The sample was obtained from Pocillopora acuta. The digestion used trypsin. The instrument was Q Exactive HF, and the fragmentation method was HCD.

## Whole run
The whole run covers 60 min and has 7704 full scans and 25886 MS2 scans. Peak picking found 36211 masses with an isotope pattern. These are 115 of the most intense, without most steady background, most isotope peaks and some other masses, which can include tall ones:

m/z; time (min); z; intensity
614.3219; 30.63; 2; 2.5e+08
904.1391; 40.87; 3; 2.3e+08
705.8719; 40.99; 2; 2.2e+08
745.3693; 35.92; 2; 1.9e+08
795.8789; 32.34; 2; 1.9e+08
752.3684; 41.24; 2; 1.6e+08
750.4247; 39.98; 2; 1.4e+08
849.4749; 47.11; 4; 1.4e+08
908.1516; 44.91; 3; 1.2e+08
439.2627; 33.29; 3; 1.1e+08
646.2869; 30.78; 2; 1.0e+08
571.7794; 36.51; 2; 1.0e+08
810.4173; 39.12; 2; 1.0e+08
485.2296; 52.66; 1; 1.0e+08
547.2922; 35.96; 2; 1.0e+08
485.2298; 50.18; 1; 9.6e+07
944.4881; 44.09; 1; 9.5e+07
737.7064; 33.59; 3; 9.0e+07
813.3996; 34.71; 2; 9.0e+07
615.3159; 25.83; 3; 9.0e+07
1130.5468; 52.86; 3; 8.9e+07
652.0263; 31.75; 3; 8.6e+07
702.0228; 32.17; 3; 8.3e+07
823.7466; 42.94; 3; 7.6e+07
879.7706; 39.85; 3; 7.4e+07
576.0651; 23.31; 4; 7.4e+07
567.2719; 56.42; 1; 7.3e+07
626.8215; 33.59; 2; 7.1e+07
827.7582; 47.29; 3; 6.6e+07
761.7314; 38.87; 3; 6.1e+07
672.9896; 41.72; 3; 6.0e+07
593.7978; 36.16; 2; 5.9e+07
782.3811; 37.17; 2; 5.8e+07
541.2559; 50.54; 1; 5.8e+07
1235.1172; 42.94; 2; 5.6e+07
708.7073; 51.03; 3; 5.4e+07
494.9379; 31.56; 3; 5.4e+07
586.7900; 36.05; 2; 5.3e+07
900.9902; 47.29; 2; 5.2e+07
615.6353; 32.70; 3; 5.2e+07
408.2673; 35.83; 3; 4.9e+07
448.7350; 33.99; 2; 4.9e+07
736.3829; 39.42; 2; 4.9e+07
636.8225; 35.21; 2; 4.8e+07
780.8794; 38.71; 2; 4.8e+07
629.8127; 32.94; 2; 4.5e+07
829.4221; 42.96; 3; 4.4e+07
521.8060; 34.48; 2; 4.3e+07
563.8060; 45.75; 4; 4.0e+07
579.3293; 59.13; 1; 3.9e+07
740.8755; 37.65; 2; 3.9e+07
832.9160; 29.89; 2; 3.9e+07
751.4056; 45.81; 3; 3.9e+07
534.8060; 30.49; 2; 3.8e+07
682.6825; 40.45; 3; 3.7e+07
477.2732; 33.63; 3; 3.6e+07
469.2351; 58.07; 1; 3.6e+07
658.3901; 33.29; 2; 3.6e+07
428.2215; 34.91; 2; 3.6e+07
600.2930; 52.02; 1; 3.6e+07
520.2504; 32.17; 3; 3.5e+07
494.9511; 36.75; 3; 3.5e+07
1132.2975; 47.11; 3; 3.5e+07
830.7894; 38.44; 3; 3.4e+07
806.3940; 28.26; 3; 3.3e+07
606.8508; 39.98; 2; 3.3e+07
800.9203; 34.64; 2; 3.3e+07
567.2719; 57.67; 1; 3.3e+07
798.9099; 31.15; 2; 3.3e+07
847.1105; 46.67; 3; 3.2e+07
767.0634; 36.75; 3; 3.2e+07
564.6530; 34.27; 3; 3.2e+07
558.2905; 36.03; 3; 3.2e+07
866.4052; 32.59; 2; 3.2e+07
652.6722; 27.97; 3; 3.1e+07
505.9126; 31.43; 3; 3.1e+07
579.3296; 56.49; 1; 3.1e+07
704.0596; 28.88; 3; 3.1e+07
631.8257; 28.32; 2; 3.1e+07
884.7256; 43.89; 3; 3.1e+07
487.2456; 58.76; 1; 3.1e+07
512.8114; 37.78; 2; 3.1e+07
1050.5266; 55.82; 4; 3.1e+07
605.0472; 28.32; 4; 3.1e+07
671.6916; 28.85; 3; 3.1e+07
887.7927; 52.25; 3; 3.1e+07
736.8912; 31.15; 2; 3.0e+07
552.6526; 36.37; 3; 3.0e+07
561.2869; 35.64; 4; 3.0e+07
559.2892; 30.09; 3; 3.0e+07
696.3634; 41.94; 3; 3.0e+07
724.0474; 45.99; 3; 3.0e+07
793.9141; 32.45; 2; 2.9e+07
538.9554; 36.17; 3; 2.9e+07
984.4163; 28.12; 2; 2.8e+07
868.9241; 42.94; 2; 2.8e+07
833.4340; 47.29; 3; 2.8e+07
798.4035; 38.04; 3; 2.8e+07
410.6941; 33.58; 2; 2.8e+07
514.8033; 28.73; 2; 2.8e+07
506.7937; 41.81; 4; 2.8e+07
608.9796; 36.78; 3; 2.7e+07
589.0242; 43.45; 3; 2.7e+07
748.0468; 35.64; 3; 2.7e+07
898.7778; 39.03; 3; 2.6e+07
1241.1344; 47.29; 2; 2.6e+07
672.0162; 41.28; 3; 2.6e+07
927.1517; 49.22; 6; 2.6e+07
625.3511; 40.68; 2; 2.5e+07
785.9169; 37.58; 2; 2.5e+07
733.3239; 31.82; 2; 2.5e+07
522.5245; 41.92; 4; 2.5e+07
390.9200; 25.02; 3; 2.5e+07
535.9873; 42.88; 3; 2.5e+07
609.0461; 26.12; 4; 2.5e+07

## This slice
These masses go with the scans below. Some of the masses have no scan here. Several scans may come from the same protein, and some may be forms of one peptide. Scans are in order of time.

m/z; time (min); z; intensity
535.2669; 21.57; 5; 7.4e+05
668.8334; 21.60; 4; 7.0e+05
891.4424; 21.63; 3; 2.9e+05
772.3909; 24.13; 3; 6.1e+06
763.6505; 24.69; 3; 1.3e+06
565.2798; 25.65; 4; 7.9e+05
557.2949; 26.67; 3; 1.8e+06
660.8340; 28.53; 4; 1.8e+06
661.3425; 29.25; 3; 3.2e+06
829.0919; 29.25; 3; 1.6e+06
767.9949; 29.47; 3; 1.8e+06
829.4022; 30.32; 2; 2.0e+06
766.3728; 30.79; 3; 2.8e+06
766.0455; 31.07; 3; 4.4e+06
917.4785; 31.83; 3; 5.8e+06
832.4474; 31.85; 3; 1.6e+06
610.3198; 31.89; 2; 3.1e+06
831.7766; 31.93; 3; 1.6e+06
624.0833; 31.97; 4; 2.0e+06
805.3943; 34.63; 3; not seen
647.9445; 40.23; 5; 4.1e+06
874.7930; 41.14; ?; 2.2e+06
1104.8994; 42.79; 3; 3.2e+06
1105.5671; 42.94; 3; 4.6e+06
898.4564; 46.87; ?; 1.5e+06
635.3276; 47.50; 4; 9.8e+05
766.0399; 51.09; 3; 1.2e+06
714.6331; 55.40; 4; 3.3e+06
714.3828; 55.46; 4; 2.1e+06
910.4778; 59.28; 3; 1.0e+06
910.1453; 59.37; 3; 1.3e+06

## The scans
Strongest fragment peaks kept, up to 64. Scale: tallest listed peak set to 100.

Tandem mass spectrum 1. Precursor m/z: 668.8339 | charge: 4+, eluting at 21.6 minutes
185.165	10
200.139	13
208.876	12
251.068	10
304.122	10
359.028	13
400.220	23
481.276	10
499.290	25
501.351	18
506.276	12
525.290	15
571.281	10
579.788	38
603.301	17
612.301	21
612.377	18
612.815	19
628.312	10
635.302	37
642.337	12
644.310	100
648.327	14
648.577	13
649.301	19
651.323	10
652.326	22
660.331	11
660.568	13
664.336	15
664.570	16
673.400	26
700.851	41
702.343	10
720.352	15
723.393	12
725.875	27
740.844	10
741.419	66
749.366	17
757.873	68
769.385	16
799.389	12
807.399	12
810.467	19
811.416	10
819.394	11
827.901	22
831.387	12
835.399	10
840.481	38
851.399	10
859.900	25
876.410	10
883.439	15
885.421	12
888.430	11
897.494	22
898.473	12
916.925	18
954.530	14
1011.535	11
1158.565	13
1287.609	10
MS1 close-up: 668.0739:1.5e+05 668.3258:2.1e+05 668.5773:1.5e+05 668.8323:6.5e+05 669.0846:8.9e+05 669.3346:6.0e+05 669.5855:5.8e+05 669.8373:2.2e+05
Proposed peptide: VGDKVIEVNGM[Oxidation]NIENM[Oxidation]SHGDVVKR, almost certain, 99%
Source protein: PDZ domain-containing protein (pdam_00017971, A0A3M6UY82, Pocillopora damicornis)
Fragment assignments:
  400.220 b4
  481.276 b5-H2O
  499.290 b5
  501.351 y4
  506.276 b10^2
  571.281 b11-NH3^2
  579.788 b11^2
  612.377 b6
  628.312 b12-NH3^2
  635.302 y11-H2O^2
  644.310 y11^2
  664.336 prec-H2O^4
  664.570 prec-NH3^4
  673.400 y6
  700.851 y12^2
  723.393 b7-H2O
  741.419 b7
  749.366 b14-NH3^2
  757.873 b14^2
  799.389 y14-CH4SO^2
  810.467 y7
  827.901 y15-CH4SO^2
  831.387 y14^2
  840.481 b8
  851.399 y15-NH3^2
  859.900 y15^2
  888.430 b16^2
  897.494 y8
  916.925 y16^2
  954.530 b9
  1011.535 b10
  1158.565 b11
  1287.609 y11

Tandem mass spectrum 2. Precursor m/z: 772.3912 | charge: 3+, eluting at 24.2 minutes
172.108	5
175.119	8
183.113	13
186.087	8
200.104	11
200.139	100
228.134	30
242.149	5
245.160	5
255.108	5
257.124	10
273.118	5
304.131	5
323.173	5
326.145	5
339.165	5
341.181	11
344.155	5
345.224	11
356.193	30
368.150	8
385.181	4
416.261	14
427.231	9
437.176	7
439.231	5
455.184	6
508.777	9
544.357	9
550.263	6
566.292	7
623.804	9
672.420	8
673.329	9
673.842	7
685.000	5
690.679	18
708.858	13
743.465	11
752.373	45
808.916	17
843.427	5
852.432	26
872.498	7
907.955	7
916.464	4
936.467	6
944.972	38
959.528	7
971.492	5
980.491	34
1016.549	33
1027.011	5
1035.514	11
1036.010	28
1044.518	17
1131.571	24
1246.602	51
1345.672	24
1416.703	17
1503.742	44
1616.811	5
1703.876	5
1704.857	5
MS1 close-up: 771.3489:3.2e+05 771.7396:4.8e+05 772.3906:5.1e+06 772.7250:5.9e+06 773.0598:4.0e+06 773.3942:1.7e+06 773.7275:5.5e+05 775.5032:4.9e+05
Proposed peptide: NIQAGQSISAVDDGSEAQKAGLR, almost certain, 99%
Source protein: PDZ domain-containing protein (pdam_00017971, A0A3M6UY82, Pocillopora damicornis)
Fragment assignments:
  172.108 int QA-CO
  175.119 y1
  186.087 int GQ
  200.104 int QA
  200.139 a2
  228.134 b2
  242.149 int IQ
  255.108 int GQS-H2O
  257.124 int QAG
  273.118 int GQS
  339.165 b3-NH3
  344.155 int AGQS
  345.224 y3
  356.193 b3
  385.181 int QAGQ
  416.261 y4
  427.231 b4
  508.777 y10^2
  544.357 y5
  566.292 y11^2
  623.804 y12^2
  672.420 y6
  708.858 y14^2
  752.373 y15^2
  808.916 y16^2
  843.427 y17-H2O^2
  852.432 y17^2
  872.498 y8
  907.955 y18-NH3^2
  916.464 y18^2
  936.467 y19-NH3^2
  944.972 y19^2
  959.528 y9
  971.492 y20-H2O^2
  980.491 y20^2
  1016.549 y10
  1035.514 y21-H2O^2
  1036.010 y21-NH3^2
  1044.518 y21^2
  1131.571 y11
  1246.602 y12
  1345.672 y13
  1416.703 y14
  1503.742 y15
  1616.811 y16

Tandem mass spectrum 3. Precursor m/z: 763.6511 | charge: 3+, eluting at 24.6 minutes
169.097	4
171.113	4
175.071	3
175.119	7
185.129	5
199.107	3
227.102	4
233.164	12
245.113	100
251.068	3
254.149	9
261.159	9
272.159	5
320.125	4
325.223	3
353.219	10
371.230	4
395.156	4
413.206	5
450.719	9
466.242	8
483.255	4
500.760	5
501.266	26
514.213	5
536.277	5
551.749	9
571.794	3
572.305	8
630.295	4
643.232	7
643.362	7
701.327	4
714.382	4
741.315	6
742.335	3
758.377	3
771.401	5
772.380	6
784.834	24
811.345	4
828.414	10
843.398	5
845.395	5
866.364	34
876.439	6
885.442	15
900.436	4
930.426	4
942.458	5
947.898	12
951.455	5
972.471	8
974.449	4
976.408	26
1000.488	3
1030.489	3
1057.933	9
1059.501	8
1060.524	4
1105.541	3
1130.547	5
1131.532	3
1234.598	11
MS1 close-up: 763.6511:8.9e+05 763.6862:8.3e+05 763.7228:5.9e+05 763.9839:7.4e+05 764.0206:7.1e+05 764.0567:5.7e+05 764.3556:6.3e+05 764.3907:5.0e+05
Proposed peptide: SSYGYYSTYDSDYRDYQR, almost certain, 99%
Source protein: RRM domain-containing protein (pdam_00002530, A0A3M6TS97, Pocillopora damicornis)
Fragment assignments:
  175.071 b2
  175.119 y1
  320.125 b3-H2O
  395.156 b4
  450.719 y6^2
  466.242 y3
  551.749 y8^2
  741.315 y11^2
  784.834 y12^2
  866.364 y13^2
  900.436 y6
  947.898 y14^2
  976.408 y15^2

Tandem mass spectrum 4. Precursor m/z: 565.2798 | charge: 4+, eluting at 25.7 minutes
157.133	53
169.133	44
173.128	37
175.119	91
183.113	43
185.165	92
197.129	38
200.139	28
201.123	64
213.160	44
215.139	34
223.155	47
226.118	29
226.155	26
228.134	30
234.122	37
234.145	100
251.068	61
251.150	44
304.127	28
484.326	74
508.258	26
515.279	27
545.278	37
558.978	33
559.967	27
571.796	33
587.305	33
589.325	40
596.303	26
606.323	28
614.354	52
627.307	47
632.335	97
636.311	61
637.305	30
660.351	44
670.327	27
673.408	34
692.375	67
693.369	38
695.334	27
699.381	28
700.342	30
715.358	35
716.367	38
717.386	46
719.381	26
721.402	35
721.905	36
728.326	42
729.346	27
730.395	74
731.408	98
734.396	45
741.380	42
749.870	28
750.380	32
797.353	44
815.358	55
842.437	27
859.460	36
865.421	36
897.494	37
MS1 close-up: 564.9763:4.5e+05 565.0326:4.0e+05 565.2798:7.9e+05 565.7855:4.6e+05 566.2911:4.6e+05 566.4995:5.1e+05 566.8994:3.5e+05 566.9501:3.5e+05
Proposed peptide: VIEVN[Deamidated]GM[Oxidation]NIENMSHGDVVKR, about even, 55% / VIEVNGM[Oxidation]NIENMSHGDVVKR with an M+1 precursor, less likely, 10% / VIEVNGM[Oxidation]N[Deamidated]IENMSHGDVVKR, less likely, 5% / another sequence or form, less likely, 30%
Source protein: PDZ domain-containing protein (pdam_00017971, A0A3M6UY82, Pocillopora damicornis), if the peptide is right
Fragment assignments (first sequence):
  175.119 y1
  185.165 a2
  213.160 b2
  484.326 y4-NH3
  571.796 y10^2
  596.303 b6-NH3
  627.307 y11-H2O^2
  636.311 y11^2
  673.408 y6
  695.334 b19^3
  749.870 y13^2
  897.494 y8

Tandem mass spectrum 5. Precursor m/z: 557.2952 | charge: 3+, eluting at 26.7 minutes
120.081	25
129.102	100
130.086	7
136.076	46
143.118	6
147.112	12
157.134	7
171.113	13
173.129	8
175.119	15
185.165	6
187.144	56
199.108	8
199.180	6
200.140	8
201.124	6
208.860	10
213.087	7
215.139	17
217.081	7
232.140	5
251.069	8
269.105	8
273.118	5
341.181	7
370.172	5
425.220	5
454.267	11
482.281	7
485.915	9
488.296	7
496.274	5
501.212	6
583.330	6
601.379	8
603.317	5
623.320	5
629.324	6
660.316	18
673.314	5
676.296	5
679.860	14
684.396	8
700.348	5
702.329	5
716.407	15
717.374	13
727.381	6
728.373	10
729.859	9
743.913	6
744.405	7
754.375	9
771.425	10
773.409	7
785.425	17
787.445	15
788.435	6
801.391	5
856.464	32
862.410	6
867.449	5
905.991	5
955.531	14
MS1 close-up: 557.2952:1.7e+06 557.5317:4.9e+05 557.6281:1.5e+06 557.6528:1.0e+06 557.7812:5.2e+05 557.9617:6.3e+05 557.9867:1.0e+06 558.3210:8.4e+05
Proposed peptide: TIPTGNMVATTTHIGR, almost certain, 99%
Source protein: Cytochrome b-c1 complex subunit Rieske, mitochondrial (pdam_00007728, A0A3M6UZR3, Pocillopora damicornis)
Fragment assignments:
  175.119 y1
  187.144 a2
  215.139 b2
  232.140 y2
  273.118 int TGN
  370.172 int PTGN
  482.281 y4
  485.915 y14^3
  501.212 int PTGNM
  583.330 y5
  629.324 y12^2
  728.373 y14^2
  785.425 y7
  856.464 y8
  955.531 y9
Probable co-eluting peptide: LAKLESELADINRAK (3+), giving y1 147.112, y4 488.296, y5 601.379, y6 716.407, b7 771.425, y7 787.445

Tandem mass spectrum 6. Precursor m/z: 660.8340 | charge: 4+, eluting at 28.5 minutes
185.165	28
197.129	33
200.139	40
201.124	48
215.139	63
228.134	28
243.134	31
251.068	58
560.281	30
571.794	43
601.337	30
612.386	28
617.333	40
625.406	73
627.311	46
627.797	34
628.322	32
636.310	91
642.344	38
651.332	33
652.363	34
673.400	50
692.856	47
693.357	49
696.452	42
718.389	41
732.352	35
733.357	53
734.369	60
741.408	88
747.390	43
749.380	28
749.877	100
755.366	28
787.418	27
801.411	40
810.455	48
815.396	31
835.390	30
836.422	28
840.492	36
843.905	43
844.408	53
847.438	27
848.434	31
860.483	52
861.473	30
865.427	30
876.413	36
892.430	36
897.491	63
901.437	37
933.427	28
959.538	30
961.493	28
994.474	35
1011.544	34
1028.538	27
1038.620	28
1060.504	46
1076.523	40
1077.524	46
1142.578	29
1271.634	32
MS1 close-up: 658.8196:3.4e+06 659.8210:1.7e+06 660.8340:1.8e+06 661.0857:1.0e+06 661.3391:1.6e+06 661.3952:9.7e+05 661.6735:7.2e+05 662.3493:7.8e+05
Compared with scan 1, the neutral mass is about 32.00 Da lighter. The peaks in common include that scan's b7, b8, b10, y6, y7 and y8. Moved by the same mass, divided by the ion's charge: scan 1's y14^2 to 815.396, y15^2 to 843.905.
Proposed peptide: VGDKVIEVNGMNIENMSHGDVVKR, almost certain, 99%
Source protein: PDZ domain-containing protein (pdam_00017971, A0A3M6UY82, Pocillopora damicornis)
Fragment assignments:
  571.794 b11^2
  627.311 y11-H2O^2
  627.797 y11-NH3^2
  636.310 y11^2
  673.400 y6
  692.856 y12^2
  693.357 y12^2 13C
  741.408 b7
  749.877 b14^2
  810.455 y7
  815.396 y14^2
  835.390 y15-NH3^2
  840.492 b8
  843.905 y15^2
  844.408 y15^2 13C
  892.430 y16-NH3^2
  897.491 y8
  1011.544 b10
  1028.538 y9
  1142.578 b11
  1271.634 y11

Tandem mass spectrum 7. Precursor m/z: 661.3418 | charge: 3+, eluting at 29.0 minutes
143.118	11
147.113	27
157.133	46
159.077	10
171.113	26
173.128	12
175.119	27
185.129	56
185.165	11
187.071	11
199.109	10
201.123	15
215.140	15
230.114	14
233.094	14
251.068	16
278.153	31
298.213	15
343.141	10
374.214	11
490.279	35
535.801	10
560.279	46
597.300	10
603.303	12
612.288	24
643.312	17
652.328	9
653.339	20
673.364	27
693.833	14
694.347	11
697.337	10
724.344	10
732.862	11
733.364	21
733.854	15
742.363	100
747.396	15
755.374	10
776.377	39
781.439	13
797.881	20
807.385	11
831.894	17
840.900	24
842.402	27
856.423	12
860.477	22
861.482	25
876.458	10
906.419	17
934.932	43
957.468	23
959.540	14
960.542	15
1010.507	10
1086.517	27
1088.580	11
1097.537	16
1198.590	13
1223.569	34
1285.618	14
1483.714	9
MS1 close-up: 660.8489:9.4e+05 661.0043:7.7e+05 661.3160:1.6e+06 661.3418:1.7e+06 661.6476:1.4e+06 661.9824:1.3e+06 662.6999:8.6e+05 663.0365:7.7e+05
Proposed peptide: ALIAEPTSTSNDKYPFAR with an M+1 precursor, almost certain, 99%
Source protein: Uncharacterized protein (pdam_00010319, A0A3M6UDA6, Pocillopora damicornis)
Fragment assignments:
  157.133 a2
  175.119 y1
  185.129 b2
  298.213 b3
  490.279 y4
  643.312 y11^2
  653.339 y5
  693.833 y12^2
  733.364 y13-H2O^2
  733.854 y13-NH3^2
  742.363 y13^2
  781.439 y6
  797.881 y14-H2O^2
  842.402 y15^2
  1010.507 y8
  1097.537 y9
  1198.590 y10
  1285.618 y11
  1483.714 y13

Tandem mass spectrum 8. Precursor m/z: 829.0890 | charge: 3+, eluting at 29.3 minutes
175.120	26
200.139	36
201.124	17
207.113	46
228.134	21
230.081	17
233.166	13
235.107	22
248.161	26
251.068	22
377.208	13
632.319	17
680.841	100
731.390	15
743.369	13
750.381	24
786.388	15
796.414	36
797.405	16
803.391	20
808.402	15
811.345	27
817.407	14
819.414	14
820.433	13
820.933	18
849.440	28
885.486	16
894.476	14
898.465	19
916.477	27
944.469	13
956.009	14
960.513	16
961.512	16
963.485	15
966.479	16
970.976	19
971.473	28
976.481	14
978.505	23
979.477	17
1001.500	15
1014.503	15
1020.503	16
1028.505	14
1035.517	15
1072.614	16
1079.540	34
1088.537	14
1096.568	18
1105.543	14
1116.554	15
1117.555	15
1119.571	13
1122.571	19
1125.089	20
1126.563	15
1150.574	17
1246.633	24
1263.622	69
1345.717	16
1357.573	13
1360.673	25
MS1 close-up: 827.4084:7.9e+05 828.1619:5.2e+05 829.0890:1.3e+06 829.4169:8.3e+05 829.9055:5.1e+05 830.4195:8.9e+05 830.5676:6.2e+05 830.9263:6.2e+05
Proposed peptide: GSSFRGRGSTNRPFLTPSNQYR, about even, 55% / another sequence or form, about even, 45%
Source protein: Uncharacterized protein (pdam_00018175, A0A3M6UZB2, Pocillopora damicornis), if the peptide is right
Fragment assignments:
  175.120 y1
  632.319 b12^2
  680.841 b13^2
  797.405 y13^2
  944.469 b18-H2O^2
  1001.500 b19-H2O^2
  1263.622 b12
  1360.673 b13

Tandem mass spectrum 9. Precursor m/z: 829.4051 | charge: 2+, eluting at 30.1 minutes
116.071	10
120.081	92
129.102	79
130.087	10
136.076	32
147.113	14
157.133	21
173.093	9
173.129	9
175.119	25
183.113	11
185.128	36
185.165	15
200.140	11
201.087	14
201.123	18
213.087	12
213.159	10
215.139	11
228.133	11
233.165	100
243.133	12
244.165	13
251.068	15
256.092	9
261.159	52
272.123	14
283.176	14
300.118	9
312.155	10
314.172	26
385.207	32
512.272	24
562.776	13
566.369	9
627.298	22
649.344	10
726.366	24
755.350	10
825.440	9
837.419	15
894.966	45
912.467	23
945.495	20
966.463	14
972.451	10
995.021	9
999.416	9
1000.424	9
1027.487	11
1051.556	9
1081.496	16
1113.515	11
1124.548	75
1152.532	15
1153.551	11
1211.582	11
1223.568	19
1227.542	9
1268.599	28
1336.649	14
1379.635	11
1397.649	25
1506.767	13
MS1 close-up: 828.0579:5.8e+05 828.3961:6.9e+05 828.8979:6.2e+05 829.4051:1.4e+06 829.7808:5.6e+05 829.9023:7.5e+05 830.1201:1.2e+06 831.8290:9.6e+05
Proposed peptide: FLEGSPDSVVDTTYK, almost certain, 99%
Source protein: Caprin-1 dimerization domain-containing protein (pdam_00002978, A0A3M6U7W6, Pocillopora damicornis)
Fragment assignments:
  120.081 imm F
  129.102 y1-H2O
  130.087 y1-NH3
  136.076 imm Y
  147.113 y1
  213.087 int PD
  215.139 int LE-CO
  233.165 a2
  243.133 int LE
  261.159 b2
  300.118 int SPD
  314.172 int VVD
  512.272 y4
  562.776 y10^2
  627.298 y5
  726.366 y6
  825.440 y7
  912.467 y8
  1027.487 y9
  1124.548 y10
  1211.582 y11
  1268.599 y12
  1379.635 y13-H2O
  1397.649 y13

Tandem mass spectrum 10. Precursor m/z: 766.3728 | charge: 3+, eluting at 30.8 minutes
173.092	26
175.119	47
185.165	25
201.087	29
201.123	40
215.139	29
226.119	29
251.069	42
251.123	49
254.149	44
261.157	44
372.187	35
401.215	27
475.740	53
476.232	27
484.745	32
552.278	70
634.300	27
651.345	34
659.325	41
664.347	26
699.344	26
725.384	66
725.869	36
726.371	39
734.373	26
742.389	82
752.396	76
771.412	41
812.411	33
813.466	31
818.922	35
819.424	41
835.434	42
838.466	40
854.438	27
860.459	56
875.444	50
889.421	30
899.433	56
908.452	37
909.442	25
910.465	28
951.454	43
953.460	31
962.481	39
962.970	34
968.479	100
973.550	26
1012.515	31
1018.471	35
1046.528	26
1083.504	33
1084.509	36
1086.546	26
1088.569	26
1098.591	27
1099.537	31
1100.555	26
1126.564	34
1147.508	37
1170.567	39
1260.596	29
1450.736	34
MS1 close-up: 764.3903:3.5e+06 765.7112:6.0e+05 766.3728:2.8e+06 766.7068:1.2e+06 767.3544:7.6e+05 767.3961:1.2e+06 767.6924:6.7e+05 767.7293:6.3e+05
Proposed peptide: QEGRPITADMANLM[Oxidation]TVYQNK with an M+1 precursor, almost certain, 99%
Source protein: PDZ domain-containing protein (pdam_00017971, A0A3M6UY82, Pocillopora damicornis)
Fragment assignments:
  261.157 y2
  372.187 y3-NH3
  475.740 b9-H2O^2
  476.232 b9-NH3^2
  484.745 b9^2
  552.278 y4
  634.300 b12-NH3^2
  651.345 y5
  664.347 b6-NH3
  699.344 b13^2
  734.373 y6-H2O
  752.396 y6
  835.434 b8-H2O
  899.433 y7
  951.454 b9-NH3
  968.479 b9
  1012.515 y8
  1018.471 b18^2
  1084.509 y19^2
  1099.537 b10
  1126.564 y9
  1170.567 b11

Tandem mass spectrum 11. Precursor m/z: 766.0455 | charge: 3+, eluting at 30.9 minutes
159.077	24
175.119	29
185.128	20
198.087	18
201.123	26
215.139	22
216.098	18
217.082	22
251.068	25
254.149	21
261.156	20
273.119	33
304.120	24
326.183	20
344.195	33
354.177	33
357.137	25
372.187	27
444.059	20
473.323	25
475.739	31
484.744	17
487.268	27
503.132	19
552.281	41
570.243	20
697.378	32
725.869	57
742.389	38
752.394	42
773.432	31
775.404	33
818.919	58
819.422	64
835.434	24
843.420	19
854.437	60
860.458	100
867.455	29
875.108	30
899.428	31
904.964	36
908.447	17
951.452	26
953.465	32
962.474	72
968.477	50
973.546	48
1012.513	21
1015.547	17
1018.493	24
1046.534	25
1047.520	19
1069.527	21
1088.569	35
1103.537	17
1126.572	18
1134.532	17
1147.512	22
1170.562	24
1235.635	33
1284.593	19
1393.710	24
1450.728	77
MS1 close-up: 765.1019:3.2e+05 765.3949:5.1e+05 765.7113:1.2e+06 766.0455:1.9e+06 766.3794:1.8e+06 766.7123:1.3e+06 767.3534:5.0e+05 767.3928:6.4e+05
Proposed peptide: QEGRPITADMANLM[Oxidation]TVYQNK, highly likely, 90%
Source protein: PDZ domain-containing protein (pdam_00017971, A0A3M6UY82, Pocillopora damicornis)
Fragment assignments:
  261.156 y2
  326.183 y5^2
  372.187 y3-NH3
  475.739 b9-H2O^2
  484.744 b9^2
  552.281 y4
  752.394 y6
  835.434 b8-H2O
  899.428 y7
  951.452 b9-NH3
  968.477 b9
  1012.513 y8
  1018.493 b18^2
  1126.572 y9
  1170.562 b11
  1284.593 b12
Probable co-eluting peptide: GTGGVDTASVGGTFDISNADRLGK (3+), giving b2 159.077, b3 216.098, b4 273.119, y4 473.323, y7 773.432, y8 860.458, y9 973.546, y10 1088.569, y11 1235.635, y13 1393.710, y14 1450.728

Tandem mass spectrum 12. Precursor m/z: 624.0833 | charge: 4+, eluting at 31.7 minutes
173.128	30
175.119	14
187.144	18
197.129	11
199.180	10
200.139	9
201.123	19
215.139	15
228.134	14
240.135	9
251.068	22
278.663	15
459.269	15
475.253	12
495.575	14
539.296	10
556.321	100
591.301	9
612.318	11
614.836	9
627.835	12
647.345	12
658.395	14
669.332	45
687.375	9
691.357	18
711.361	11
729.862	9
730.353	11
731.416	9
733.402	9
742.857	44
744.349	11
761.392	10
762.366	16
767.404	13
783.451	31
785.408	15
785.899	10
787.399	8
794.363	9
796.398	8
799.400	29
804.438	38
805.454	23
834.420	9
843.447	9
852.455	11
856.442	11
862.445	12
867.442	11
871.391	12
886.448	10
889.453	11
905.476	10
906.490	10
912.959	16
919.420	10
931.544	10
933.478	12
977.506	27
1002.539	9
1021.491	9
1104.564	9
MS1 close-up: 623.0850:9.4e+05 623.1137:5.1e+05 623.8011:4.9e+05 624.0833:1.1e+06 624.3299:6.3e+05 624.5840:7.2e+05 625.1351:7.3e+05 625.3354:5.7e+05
Proposed peptide: SRNVAYLPHGQNM[Oxidation]LLNLPVGRQ, highly likely, 90%
Source protein: Prohibitin (pdam_00011584, A0A3M6THV7, Pocillopora damicornis)
Fragment assignments:
  278.663 y5^2
  459.269 y4
  495.575 b13^3
  539.296 y5-NH3
  556.321 y5
  612.318 b11^2
  691.357 b6
  742.857 b13^2
  783.451 y7
  799.400 b14^2
  804.438 b7
  912.959 b16^2

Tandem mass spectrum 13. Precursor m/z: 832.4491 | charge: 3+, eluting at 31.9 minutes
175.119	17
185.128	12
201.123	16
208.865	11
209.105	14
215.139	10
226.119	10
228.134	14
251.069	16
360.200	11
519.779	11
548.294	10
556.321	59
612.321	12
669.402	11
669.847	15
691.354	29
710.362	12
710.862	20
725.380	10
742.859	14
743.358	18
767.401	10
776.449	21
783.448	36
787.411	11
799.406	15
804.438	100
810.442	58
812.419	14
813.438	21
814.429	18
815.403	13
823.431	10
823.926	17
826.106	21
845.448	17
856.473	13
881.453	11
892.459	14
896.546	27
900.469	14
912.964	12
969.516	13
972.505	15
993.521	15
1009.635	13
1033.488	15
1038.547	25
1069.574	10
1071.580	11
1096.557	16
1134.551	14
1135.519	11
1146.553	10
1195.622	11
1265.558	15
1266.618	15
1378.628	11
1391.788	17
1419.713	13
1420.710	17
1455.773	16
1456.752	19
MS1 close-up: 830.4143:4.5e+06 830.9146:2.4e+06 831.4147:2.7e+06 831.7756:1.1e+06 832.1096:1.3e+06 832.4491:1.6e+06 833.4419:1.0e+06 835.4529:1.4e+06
Proposed peptide: SRNVAYLPHGQNM[Oxidation]LLNLPVGRQ with an M+2 precursor, almost certain, 99%
Source protein: Prohibitin (pdam_00011584, A0A3M6THV7, Pocillopora damicornis)
Fragment assignments:
  228.134 int LN
  360.200 y3
  519.779 b9^2
  548.294 b10^2
  556.321 y5
  612.321 b11^2
  669.402 y6
  691.354 b6
  742.859 b13^2
  743.358 b13^2 13C
  783.448 y7
  787.411 b7-NH3
  799.406 b14^2
  804.438 b7
  810.442 prec-CH4SO^3
  826.106 prec-NH3^3
  845.448 y15^2
  896.546 y8
  912.964 b16^2
  969.516 b17^2
  1038.547 b9
  1420.710 b13-CH4SO
  1455.773 y13

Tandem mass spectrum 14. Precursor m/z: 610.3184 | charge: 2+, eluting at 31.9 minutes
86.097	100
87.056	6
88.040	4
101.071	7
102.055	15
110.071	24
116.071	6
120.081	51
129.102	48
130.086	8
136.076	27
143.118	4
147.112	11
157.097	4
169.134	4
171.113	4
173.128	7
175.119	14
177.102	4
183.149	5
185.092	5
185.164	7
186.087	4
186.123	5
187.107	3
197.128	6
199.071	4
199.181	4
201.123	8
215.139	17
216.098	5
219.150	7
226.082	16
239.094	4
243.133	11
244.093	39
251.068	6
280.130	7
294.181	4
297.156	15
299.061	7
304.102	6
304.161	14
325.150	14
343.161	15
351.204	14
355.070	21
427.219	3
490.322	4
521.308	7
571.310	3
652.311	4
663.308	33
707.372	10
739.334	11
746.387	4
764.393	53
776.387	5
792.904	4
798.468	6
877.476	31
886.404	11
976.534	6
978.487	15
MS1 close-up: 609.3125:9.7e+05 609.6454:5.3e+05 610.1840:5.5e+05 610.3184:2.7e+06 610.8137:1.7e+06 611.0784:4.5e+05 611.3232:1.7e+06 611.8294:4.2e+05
Proposed peptide: ENVLGGEGIGFK, almost certain, 99%
Source protein: Medium-chain specific acyl-CoA dehydrogenase, mitochondrial (pdam_00012764, A0A3M6TJ63, Pocillopora damicornis)
Fragment assignments:
  86.097 imm L/I
  87.056 imm N
  102.055 a1
  120.081 imm F
  129.102 y1-H2O
  130.086 y1-NH3
  143.118 int LG-CO
  147.112 y1
  171.113 int LG
  216.098 a2
  226.082 b2-H2O
  244.093 b2
  294.181 y2
  325.150 b3-H2O
  343.161 b3
  351.204 y3
  521.308 y5
  707.372 y7
  746.387 y8-H2O
  764.393 y8
  877.476 y9

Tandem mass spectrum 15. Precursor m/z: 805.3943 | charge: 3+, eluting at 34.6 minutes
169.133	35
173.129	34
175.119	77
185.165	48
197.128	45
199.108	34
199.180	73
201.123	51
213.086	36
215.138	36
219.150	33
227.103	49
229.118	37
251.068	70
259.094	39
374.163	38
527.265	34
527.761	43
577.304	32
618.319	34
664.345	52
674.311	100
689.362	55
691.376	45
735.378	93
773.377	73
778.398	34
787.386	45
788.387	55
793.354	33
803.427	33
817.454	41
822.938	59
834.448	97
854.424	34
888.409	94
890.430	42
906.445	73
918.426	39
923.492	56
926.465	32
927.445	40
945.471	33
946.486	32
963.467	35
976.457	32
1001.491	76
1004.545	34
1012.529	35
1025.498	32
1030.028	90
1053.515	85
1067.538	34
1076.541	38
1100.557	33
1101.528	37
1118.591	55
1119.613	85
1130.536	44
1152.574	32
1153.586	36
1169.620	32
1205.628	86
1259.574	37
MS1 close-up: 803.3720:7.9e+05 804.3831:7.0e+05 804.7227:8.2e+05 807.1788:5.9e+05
Proposed peptide: RHPDADTLFVEEIDVGEESPR with an M+3 precursor, almost certain, 99%
Source protein: tRNA-binding domain-containing protein (PMEA_00032443, A0AAU9XVX2, Pocillopora meandrina)
Fragment assignments:
  175.119 y1
  527.265 b9^2
  674.311 y6
  773.377 y7
  793.354 b7
  888.409 y8
  906.445 b8
  1001.491 y9
  1053.515 b9
  1130.536 y10
  1152.574 b10
  1153.586 b10 13C
  1259.574 y11

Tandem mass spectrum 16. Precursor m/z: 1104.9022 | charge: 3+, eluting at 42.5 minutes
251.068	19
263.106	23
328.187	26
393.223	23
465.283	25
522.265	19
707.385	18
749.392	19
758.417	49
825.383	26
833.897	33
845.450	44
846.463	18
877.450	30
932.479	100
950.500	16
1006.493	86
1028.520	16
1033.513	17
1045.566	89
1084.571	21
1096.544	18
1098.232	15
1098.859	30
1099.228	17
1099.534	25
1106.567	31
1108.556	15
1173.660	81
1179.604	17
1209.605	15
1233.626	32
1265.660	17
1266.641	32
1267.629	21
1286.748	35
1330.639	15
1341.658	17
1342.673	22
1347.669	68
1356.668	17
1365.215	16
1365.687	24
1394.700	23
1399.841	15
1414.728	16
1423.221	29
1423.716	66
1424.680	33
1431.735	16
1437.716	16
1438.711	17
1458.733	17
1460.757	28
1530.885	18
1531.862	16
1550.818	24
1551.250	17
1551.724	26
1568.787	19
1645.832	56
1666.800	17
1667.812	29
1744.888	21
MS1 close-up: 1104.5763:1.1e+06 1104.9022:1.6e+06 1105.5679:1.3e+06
Proposed peptide: LVDAGQSLNDDQKLAVGQLNQVEQNLEFAR, highly likely, 90%
Source protein: Caprin-1 dimerization domain-containing protein (pdam_00002978, A0A3M6U7W6, Pocillopora damicornis)
Fragment assignments:
  328.187 b3
  393.223 y3
  522.265 y4
  749.392 y6
  877.450 y7
  1006.493 y8
  1084.571 y19-NH3^2
  1099.228 prec-NH3^3
  1209.605 b23-H2O^2
  1233.626 y10
  1330.639 y11-NH3
  1347.669 y11
  1356.668 y24-NH3^2
  1460.757 y12
  1568.787 b15
  1645.832 y14
  1744.888 y15

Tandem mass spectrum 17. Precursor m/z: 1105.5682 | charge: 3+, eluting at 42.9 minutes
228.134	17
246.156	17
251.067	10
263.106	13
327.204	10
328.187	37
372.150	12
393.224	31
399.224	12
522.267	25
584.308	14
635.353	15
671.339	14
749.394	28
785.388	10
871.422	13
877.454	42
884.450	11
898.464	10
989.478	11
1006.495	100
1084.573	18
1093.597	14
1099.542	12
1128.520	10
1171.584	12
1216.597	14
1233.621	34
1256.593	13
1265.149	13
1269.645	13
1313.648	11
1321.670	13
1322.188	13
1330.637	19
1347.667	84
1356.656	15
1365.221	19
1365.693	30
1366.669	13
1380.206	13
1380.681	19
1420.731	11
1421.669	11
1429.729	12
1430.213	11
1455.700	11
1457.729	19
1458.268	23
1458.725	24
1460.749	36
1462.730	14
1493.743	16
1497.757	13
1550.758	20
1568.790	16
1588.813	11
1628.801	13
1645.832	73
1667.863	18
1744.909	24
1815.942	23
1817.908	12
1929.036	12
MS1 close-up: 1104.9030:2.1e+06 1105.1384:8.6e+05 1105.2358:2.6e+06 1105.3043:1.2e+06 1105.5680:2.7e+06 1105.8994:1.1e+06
Proposed peptide: LVDAGQSLNDDQKLAVGQLNQVEQNLEFAR with an M+2 precursor, almost certain, 99%
Source protein: Caprin-1 dimerization domain-containing protein (pdam_00002978, A0A3M6U7W6, Pocillopora damicornis)
Fragment assignments:
  228.134 int LN
  246.156 y2
  328.187 b3
  372.150 int EQN
  393.224 y3
  399.224 b4
  522.267 y4
  584.308 b6
  635.353 y5
  671.339 b7
  749.394 y6
  877.454 y7
  898.464 b9
  989.478 y8-NH3
  1006.495 y8
  1084.573 y19-NH3^2
  1128.520 b11
  1216.597 y10-NH3
  1233.621 y10
  1256.593 b12
  1265.149 y22^2
  1321.670 y23^2
  1330.637 y11-NH3
  1347.667 y11
  1366.669 b13-H2O
  1420.731 y25-NH3^2
  1457.729 y26^2
  1460.749 y12
  1497.757 b14
  1550.758 y28^2
  1568.790 b15
  1588.813 y13
  1628.801 y14-NH3
  1645.832 y14
  1667.863 b16
  1744.909 y15
  1815.942 y16
  1929.036 y17

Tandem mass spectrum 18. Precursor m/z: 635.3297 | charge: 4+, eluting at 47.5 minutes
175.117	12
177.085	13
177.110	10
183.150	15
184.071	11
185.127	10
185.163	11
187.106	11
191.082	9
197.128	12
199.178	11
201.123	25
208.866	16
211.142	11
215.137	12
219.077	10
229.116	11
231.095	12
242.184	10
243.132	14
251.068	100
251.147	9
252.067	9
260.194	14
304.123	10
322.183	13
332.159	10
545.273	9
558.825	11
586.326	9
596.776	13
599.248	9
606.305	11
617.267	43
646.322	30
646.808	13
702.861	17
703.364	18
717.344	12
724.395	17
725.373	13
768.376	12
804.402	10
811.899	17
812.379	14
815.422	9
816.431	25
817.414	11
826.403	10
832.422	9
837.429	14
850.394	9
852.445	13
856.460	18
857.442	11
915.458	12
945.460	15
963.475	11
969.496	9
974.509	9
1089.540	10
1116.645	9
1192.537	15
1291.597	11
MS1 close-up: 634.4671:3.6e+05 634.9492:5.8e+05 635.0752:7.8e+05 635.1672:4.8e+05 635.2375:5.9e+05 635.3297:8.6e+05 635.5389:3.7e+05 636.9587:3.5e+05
Proposed peptide: IKMNVTEVSMLVCDHITEAYLK with an M+1 precursor, highly likely, 90%
Source protein: PDZ domain-containing protein (pdam_00017971, A0A3M6UY82, Pocillopora damicornis)
Fragment assignments:
  242.184 b2
  260.194 y2
  332.159 int SML
  545.273 y9^2
  586.326 b5
  596.776 y10^2
  606.305 y5-NH3
  646.322 y11^2
  702.861 y12^2
  703.364 y12^2 13C
  724.395 y6
  768.376 y13^2
  811.899 y14^2
  816.431 b7
  852.445 y15-H2O^2
  974.509 y8
  1089.540 y9
  1192.537 y10
  1291.597 y11

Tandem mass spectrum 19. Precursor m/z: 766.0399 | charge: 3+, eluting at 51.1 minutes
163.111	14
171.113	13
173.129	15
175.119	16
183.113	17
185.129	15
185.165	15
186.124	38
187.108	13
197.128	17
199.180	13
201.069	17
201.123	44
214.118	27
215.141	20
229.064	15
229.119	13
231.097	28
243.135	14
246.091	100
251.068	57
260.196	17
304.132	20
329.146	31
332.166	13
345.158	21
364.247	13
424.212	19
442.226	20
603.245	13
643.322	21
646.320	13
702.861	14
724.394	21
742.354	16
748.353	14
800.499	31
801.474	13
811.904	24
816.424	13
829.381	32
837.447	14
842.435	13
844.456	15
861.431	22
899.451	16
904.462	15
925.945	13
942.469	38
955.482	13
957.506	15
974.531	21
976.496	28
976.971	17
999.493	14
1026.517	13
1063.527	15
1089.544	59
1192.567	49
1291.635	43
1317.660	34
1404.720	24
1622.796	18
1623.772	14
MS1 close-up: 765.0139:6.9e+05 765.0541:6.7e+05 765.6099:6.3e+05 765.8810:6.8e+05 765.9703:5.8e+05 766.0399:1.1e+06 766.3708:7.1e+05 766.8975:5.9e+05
Proposed peptide: MNVTEVSMLVCDHITEAYLK, highly likely, 90%
Source protein: PDZ domain-containing protein (pdam_00017971, A0A3M6UY82, Pocillopora damicornis)
Fragment assignments:
  229.064 b2-NH3
  246.091 b2
  260.196 y2
  332.166 int SML
  345.158 b3
  646.320 y11^2
  702.861 y12^2
  724.394 y6
  811.904 y14^2
  861.431 y15^2
  925.945 y16^2
  957.506 y8-NH3
  974.531 y8
  1089.544 y9
  1192.567 y10
  1291.635 y11
  1404.720 y12
  1622.796 y14

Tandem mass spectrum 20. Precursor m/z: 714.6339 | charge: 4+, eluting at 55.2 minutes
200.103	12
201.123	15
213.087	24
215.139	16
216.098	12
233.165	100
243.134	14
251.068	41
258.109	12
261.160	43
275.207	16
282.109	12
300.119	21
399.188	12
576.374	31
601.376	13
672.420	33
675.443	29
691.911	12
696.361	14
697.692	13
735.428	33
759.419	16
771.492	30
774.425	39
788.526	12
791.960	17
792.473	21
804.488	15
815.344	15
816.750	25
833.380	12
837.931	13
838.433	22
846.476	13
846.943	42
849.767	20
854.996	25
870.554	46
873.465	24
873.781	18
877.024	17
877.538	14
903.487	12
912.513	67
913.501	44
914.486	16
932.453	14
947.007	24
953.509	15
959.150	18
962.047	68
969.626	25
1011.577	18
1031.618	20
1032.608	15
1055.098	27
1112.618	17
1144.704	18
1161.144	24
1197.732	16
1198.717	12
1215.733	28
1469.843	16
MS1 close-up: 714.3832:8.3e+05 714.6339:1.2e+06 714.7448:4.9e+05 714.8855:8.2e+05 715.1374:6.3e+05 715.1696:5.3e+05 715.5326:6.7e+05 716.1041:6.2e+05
Proposed peptide: FLEGSPDSVVDTTYKALNELVTSIKK with an M+1 precursor, almost certain, 99%
Source protein: Caprin-1 dimerization domain-containing protein (pdam_00002978, A0A3M6U7W6, Pocillopora damicornis)
Fragment assignments:
  201.123 int VT
  213.087 int PD
  215.139 int LE-CO
  233.165 a2
  243.134 int LE
  261.160 b2
  275.207 y2
  282.109 int SPD-H2O
  300.119 int SPD
  399.188 int PDSV
  576.374 y5
  672.420 y12^2
  675.443 y6
  771.492 y7-NH3
  774.425 y21^3
  788.526 y7
  804.488 y14^2
  815.344 b8-H2O
  833.380 b8
  846.476 y15-NH3^2
  854.996 y15^2
  903.487 b25^3
  912.513 y16^2
  932.453 b9
  962.047 y17^2
  1011.577 y18^2
  1031.618 y9
  1055.098 y19^2
  1112.618 y20^2
  1144.704 y10
  1161.144 y21^2
  1197.732 y11-H2O
  1198.717 y11-NH3
  1215.733 y11

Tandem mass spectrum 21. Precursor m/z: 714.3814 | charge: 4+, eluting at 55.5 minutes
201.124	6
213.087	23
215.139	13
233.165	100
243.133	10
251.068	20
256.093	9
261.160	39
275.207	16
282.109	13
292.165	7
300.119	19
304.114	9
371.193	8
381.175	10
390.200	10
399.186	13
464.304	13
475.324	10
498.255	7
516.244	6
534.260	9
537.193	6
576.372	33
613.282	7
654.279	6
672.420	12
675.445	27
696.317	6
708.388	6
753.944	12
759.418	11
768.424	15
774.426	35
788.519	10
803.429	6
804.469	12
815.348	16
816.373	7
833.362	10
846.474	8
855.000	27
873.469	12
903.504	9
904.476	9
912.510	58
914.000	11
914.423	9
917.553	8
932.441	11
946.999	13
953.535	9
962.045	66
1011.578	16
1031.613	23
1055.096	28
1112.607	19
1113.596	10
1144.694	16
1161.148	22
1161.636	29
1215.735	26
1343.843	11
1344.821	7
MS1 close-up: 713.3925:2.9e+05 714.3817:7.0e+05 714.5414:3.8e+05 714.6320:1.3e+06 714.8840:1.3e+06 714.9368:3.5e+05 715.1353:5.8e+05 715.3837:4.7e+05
Compared with scan 9, the neutral mass is about 1196.70 Da heavier. Shared peaks include that scan's b2. Moved by the same mass, divided by the ion's charge: scan 9's y1 to 1343.843 (y12 here), y10^2 to 1161.148 (y21^2 here).
Proposed peptide: FLEGSPDSVVDTTYKALNELVTSIKK, almost certain, 99%
Source protein: Caprin-1 dimerization domain-containing protein (pdam_00002978, A0A3M6U7W6, Pocillopora damicornis)
Fragment assignments:
  201.124 int VT
  213.087 int PD
  215.139 int LE-CO
  233.165 a2
  243.133 int LE
  261.160 b2
  275.207 y2
  282.109 int SPD-H2O
  292.165 int YK
  300.119 int SPD
  390.200 b3
  399.186 int PDSV
  475.324 y4
  498.255 int PDSVV
  516.244 b5-H2O
  534.260 b5
  576.372 y5
  613.282 int PDSVVD
  672.420 y12^2
  675.445 y6
  753.944 y13^2
  774.426 y21^3
  788.519 y7
  803.429 y22^3
  804.469 y14^2
  815.348 b8-H2O
  833.362 b8
  846.474 y15-NH3^2
  855.000 y15^2
  903.504 y16-H2O^2
  912.510 y16^2
  914.423 b9-H2O
  917.553 y8
  932.441 b9
  953.535 y17-NH3^2
  962.045 y17^2
  1011.578 y18^2
  1031.613 y9
  1055.096 y19^2
  1112.607 y20^2
  1144.694 y10
  1161.148 y21^2
  1215.735 y11
  1343.843 y12

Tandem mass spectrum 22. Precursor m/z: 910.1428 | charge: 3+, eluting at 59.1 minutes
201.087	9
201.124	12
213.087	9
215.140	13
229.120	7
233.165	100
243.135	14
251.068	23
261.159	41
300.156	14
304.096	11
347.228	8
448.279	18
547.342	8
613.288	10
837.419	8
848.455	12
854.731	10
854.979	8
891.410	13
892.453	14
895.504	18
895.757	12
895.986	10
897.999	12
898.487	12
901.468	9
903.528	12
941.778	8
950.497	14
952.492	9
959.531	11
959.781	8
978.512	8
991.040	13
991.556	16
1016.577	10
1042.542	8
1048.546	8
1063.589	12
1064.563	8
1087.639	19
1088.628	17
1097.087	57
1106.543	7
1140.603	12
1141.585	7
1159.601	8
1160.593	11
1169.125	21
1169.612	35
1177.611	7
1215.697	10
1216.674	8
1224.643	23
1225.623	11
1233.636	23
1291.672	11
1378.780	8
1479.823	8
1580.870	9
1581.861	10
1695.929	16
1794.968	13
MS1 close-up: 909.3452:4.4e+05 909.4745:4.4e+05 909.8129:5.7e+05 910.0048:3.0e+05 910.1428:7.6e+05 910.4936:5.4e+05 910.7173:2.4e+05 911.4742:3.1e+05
Proposed peptide: FLEGSPDSVVDTTYKALNELVTSIK with an M+2 precursor, almost certain, 99%
Source protein: Caprin-1 dimerization domain-containing protein (pdam_00002978, A0A3M6U7W6, Pocillopora damicornis)
Fragment assignments:
  201.124 int VT
  213.087 int PD
  215.140 int LE-CO
  233.165 a2
  243.135 int LE
  261.159 b2
  300.156 int LEG
  347.228 y3
  448.279 y4
  547.342 y5
  613.288 b6-H2O
  848.455 y15^2
  897.999 y16^2
  903.528 y8
  991.040 y18^2
  1048.546 y19^2
  1087.639 y10
  1097.087 y20^2
  1140.603 y21^2
  1160.593 y22-NH3^2
  1169.125 y22^2
  1224.643 y23-H2O^2
  1225.623 b23-NH3^2
  1233.636 y23^2
  1378.780 y12
  1479.823 y13
  1580.870 y14
  1581.861 y14 13C
  1695.929 y15
  1794.968 y16

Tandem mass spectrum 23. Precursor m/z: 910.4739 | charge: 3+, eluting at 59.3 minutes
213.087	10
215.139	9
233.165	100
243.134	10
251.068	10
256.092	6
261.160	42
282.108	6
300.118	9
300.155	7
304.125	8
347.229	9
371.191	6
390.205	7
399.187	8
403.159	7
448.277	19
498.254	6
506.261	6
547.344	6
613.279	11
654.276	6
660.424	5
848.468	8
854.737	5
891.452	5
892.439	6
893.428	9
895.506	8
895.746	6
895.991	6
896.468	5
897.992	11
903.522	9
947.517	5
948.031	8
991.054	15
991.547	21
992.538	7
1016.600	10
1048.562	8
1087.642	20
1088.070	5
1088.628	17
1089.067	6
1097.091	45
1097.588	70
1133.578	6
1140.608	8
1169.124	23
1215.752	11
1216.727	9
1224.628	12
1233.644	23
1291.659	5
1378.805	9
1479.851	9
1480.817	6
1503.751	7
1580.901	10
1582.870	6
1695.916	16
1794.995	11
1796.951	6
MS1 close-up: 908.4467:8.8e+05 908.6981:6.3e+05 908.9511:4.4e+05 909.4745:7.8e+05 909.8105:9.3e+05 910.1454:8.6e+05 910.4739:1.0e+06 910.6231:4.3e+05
Proposed peptide: FLEGSPDSVVDTTYKALNELVTSIK with an M+3 precursor, almost certain, 99%
Source protein: Caprin-1 dimerization domain-containing protein (pdam_00002978, A0A3M6U7W6, Pocillopora damicornis)
Fragment assignments:
  213.087 int PD
  215.139 int LE-CO
  233.165 a2
  243.134 int LE
  261.160 b2
  282.108 int SPD-H2O
  300.118 int SPD
  300.155 int LEG
  347.229 y3
  390.205 b3
  399.187 int PDSV
  448.277 y4
  547.344 y5
  660.424 y6
  848.468 y15^2
  897.992 y16^2
  903.522 y8
  991.054 y18^2
  991.547 y18^2 13C
  1016.600 y9
  1048.562 y19^2
  1087.642 y10
  1088.070 y20-H2O^2
  1097.091 y20^2
  1097.588 y20^2 13C
  1140.608 y21^2
  1169.124 y22^2
  1215.752 y11
  1224.628 y23-H2O^2
  1233.644 y23^2
  1378.805 y12
  1479.851 y13
  1580.901 y14
  1695.916 y15
  1794.995 y16

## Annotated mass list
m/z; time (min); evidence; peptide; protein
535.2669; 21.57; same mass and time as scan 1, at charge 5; VGDKVIEVNGM[Oxidation]NIENM[Oxidation]SHGDVVKR; PDZ domain-containing protein (A0A3M6UY82)
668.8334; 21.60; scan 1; VGDKVIEVNGM[Oxidation]NIENM[Oxidation]SHGDVVKR; PDZ domain-containing protein (A0A3M6UY82)
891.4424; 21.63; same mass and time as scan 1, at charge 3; VGDKVIEVNGM[Oxidation]NIENM[Oxidation]SHGDVVKR; PDZ domain-containing protein (A0A3M6UY82)
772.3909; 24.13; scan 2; NIQAGQSISAVDDGSEAQKAGLR; PDZ domain-containing protein (A0A3M6UY82)
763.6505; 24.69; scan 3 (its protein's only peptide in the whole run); SSYGYYSTYDSDYRDYQR; RRM domain-containing protein (A0A3M6TS97) (rests on one peptide)
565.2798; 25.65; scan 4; VIEVN[Deamidated]GM[Oxidation]NIENMSHGDVVKR (uncertain); PDZ domain-containing protein (A0A3M6UY82), if the peptide is right
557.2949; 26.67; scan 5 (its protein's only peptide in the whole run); TIPTGNMVATTTHIGR; Cytochrome b-c1 complex subunit Rieske, mitochondrial (A0A3M6UZR3) (rests on one peptide)
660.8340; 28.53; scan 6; VGDKVIEVNGMNIENMSHGDVVKR; PDZ domain-containing protein (A0A3M6UY82)
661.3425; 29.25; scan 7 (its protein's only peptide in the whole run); ALIAEPTSTSNDKYPFAR with an M+1 precursor; Uncharacterized protein (A0A3M6UDA6) (rests on one peptide)
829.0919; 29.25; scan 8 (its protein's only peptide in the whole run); GSSFRGRGSTNRPFLTPSNQYR (uncertain); Uncharacterized protein (A0A3M6UZB2), if the peptide is right (rests on one peptide)
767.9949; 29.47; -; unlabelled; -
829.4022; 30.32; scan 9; FLEGSPDSVVDTTYK; Caprin-1 dimerization domain-containing protein (A0A3M6U7W6)
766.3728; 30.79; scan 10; QEGRPITADMANLM[Oxidation]TVYQNK with an M+1 precursor; PDZ domain-containing protein (A0A3M6UY82)
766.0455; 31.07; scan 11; QEGRPITADMANLM[Oxidation]TVYQNK; PDZ domain-containing protein (A0A3M6UY82)
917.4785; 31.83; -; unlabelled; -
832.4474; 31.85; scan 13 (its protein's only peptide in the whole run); SRNVAYLPHGQNM[Oxidation]LLNLPVGRQ with an M+2 precursor; Prohibitin (A0A3M6THV7) (rests on one peptide)
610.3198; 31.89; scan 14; ENVLGGEGIGFK; Medium-chain specific acyl-CoA dehydrogenase, mitochondrial (A0A3M6TJ63)
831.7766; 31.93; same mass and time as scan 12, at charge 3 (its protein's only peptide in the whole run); SRNVAYLPHGQNM[Oxidation]LLNLPVGRQ; Prohibitin (A0A3M6THV7) (rests on one peptide)
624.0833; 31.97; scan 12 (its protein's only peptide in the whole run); SRNVAYLPHGQNM[Oxidation]LLNLPVGRQ; Prohibitin (A0A3M6THV7) (rests on one peptide)
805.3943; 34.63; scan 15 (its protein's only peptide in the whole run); RHPDADTLFVEEIDVGEESPR with an M+3 precursor; tRNA-binding domain-containing protein (A0AAU9XVX2) (rests on one peptide)
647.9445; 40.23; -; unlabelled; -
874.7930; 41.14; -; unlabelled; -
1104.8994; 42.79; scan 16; LVDAGQSLNDDQKLAVGQLNQVEQNLEFAR; Caprin-1 dimerization domain-containing protein (A0A3M6U7W6)
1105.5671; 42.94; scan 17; LVDAGQSLNDDQKLAVGQLNQVEQNLEFAR with an M+2 precursor; Caprin-1 dimerization domain-containing protein (A0A3M6U7W6)
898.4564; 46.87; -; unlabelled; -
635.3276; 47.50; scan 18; IKMNVTEVSMLVCDHITEAYLK with an M+1 precursor; PDZ domain-containing protein (A0A3M6UY82)
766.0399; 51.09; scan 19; MNVTEVSMLVCDHITEAYLK; PDZ domain-containing protein (A0A3M6UY82)
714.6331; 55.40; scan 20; FLEGSPDSVVDTTYKALNELVTSIKK with an M+1 precursor; Caprin-1 dimerization domain-containing protein (A0A3M6U7W6)
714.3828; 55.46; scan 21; FLEGSPDSVVDTTYKALNELVTSIKK; Caprin-1 dimerization domain-containing protein (A0A3M6U7W6)
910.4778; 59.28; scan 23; FLEGSPDSVVDTTYKALNELVTSIK with an M+3 precursor; Caprin-1 dimerization domain-containing protein (A0A3M6U7W6)
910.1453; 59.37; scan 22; FLEGSPDSVVDTTYKALNELVTSIK with an M+2 precursor; Caprin-1 dimerization domain-containing protein (A0A3M6U7W6)

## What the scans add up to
- Scans 1, 2, 6, 10, 11, 18 and 19: 5 peptides of PDZ domain-containing protein (pdam_00017971, A0A3M6UY82, Pocillopora damicornis). These scans cover residues 34-122 of its 276 residues. Scan 4 may belong here too.
- Scans 9, 16, 17, 20, 21, 22 and 23: 4 peptides of Caprin-1 dimerization domain-containing protein (pdam_00002978, A0A3M6U7W6, Pocillopora damicornis). These scans cover residues 49-78 and 175-200 of its 389 residues.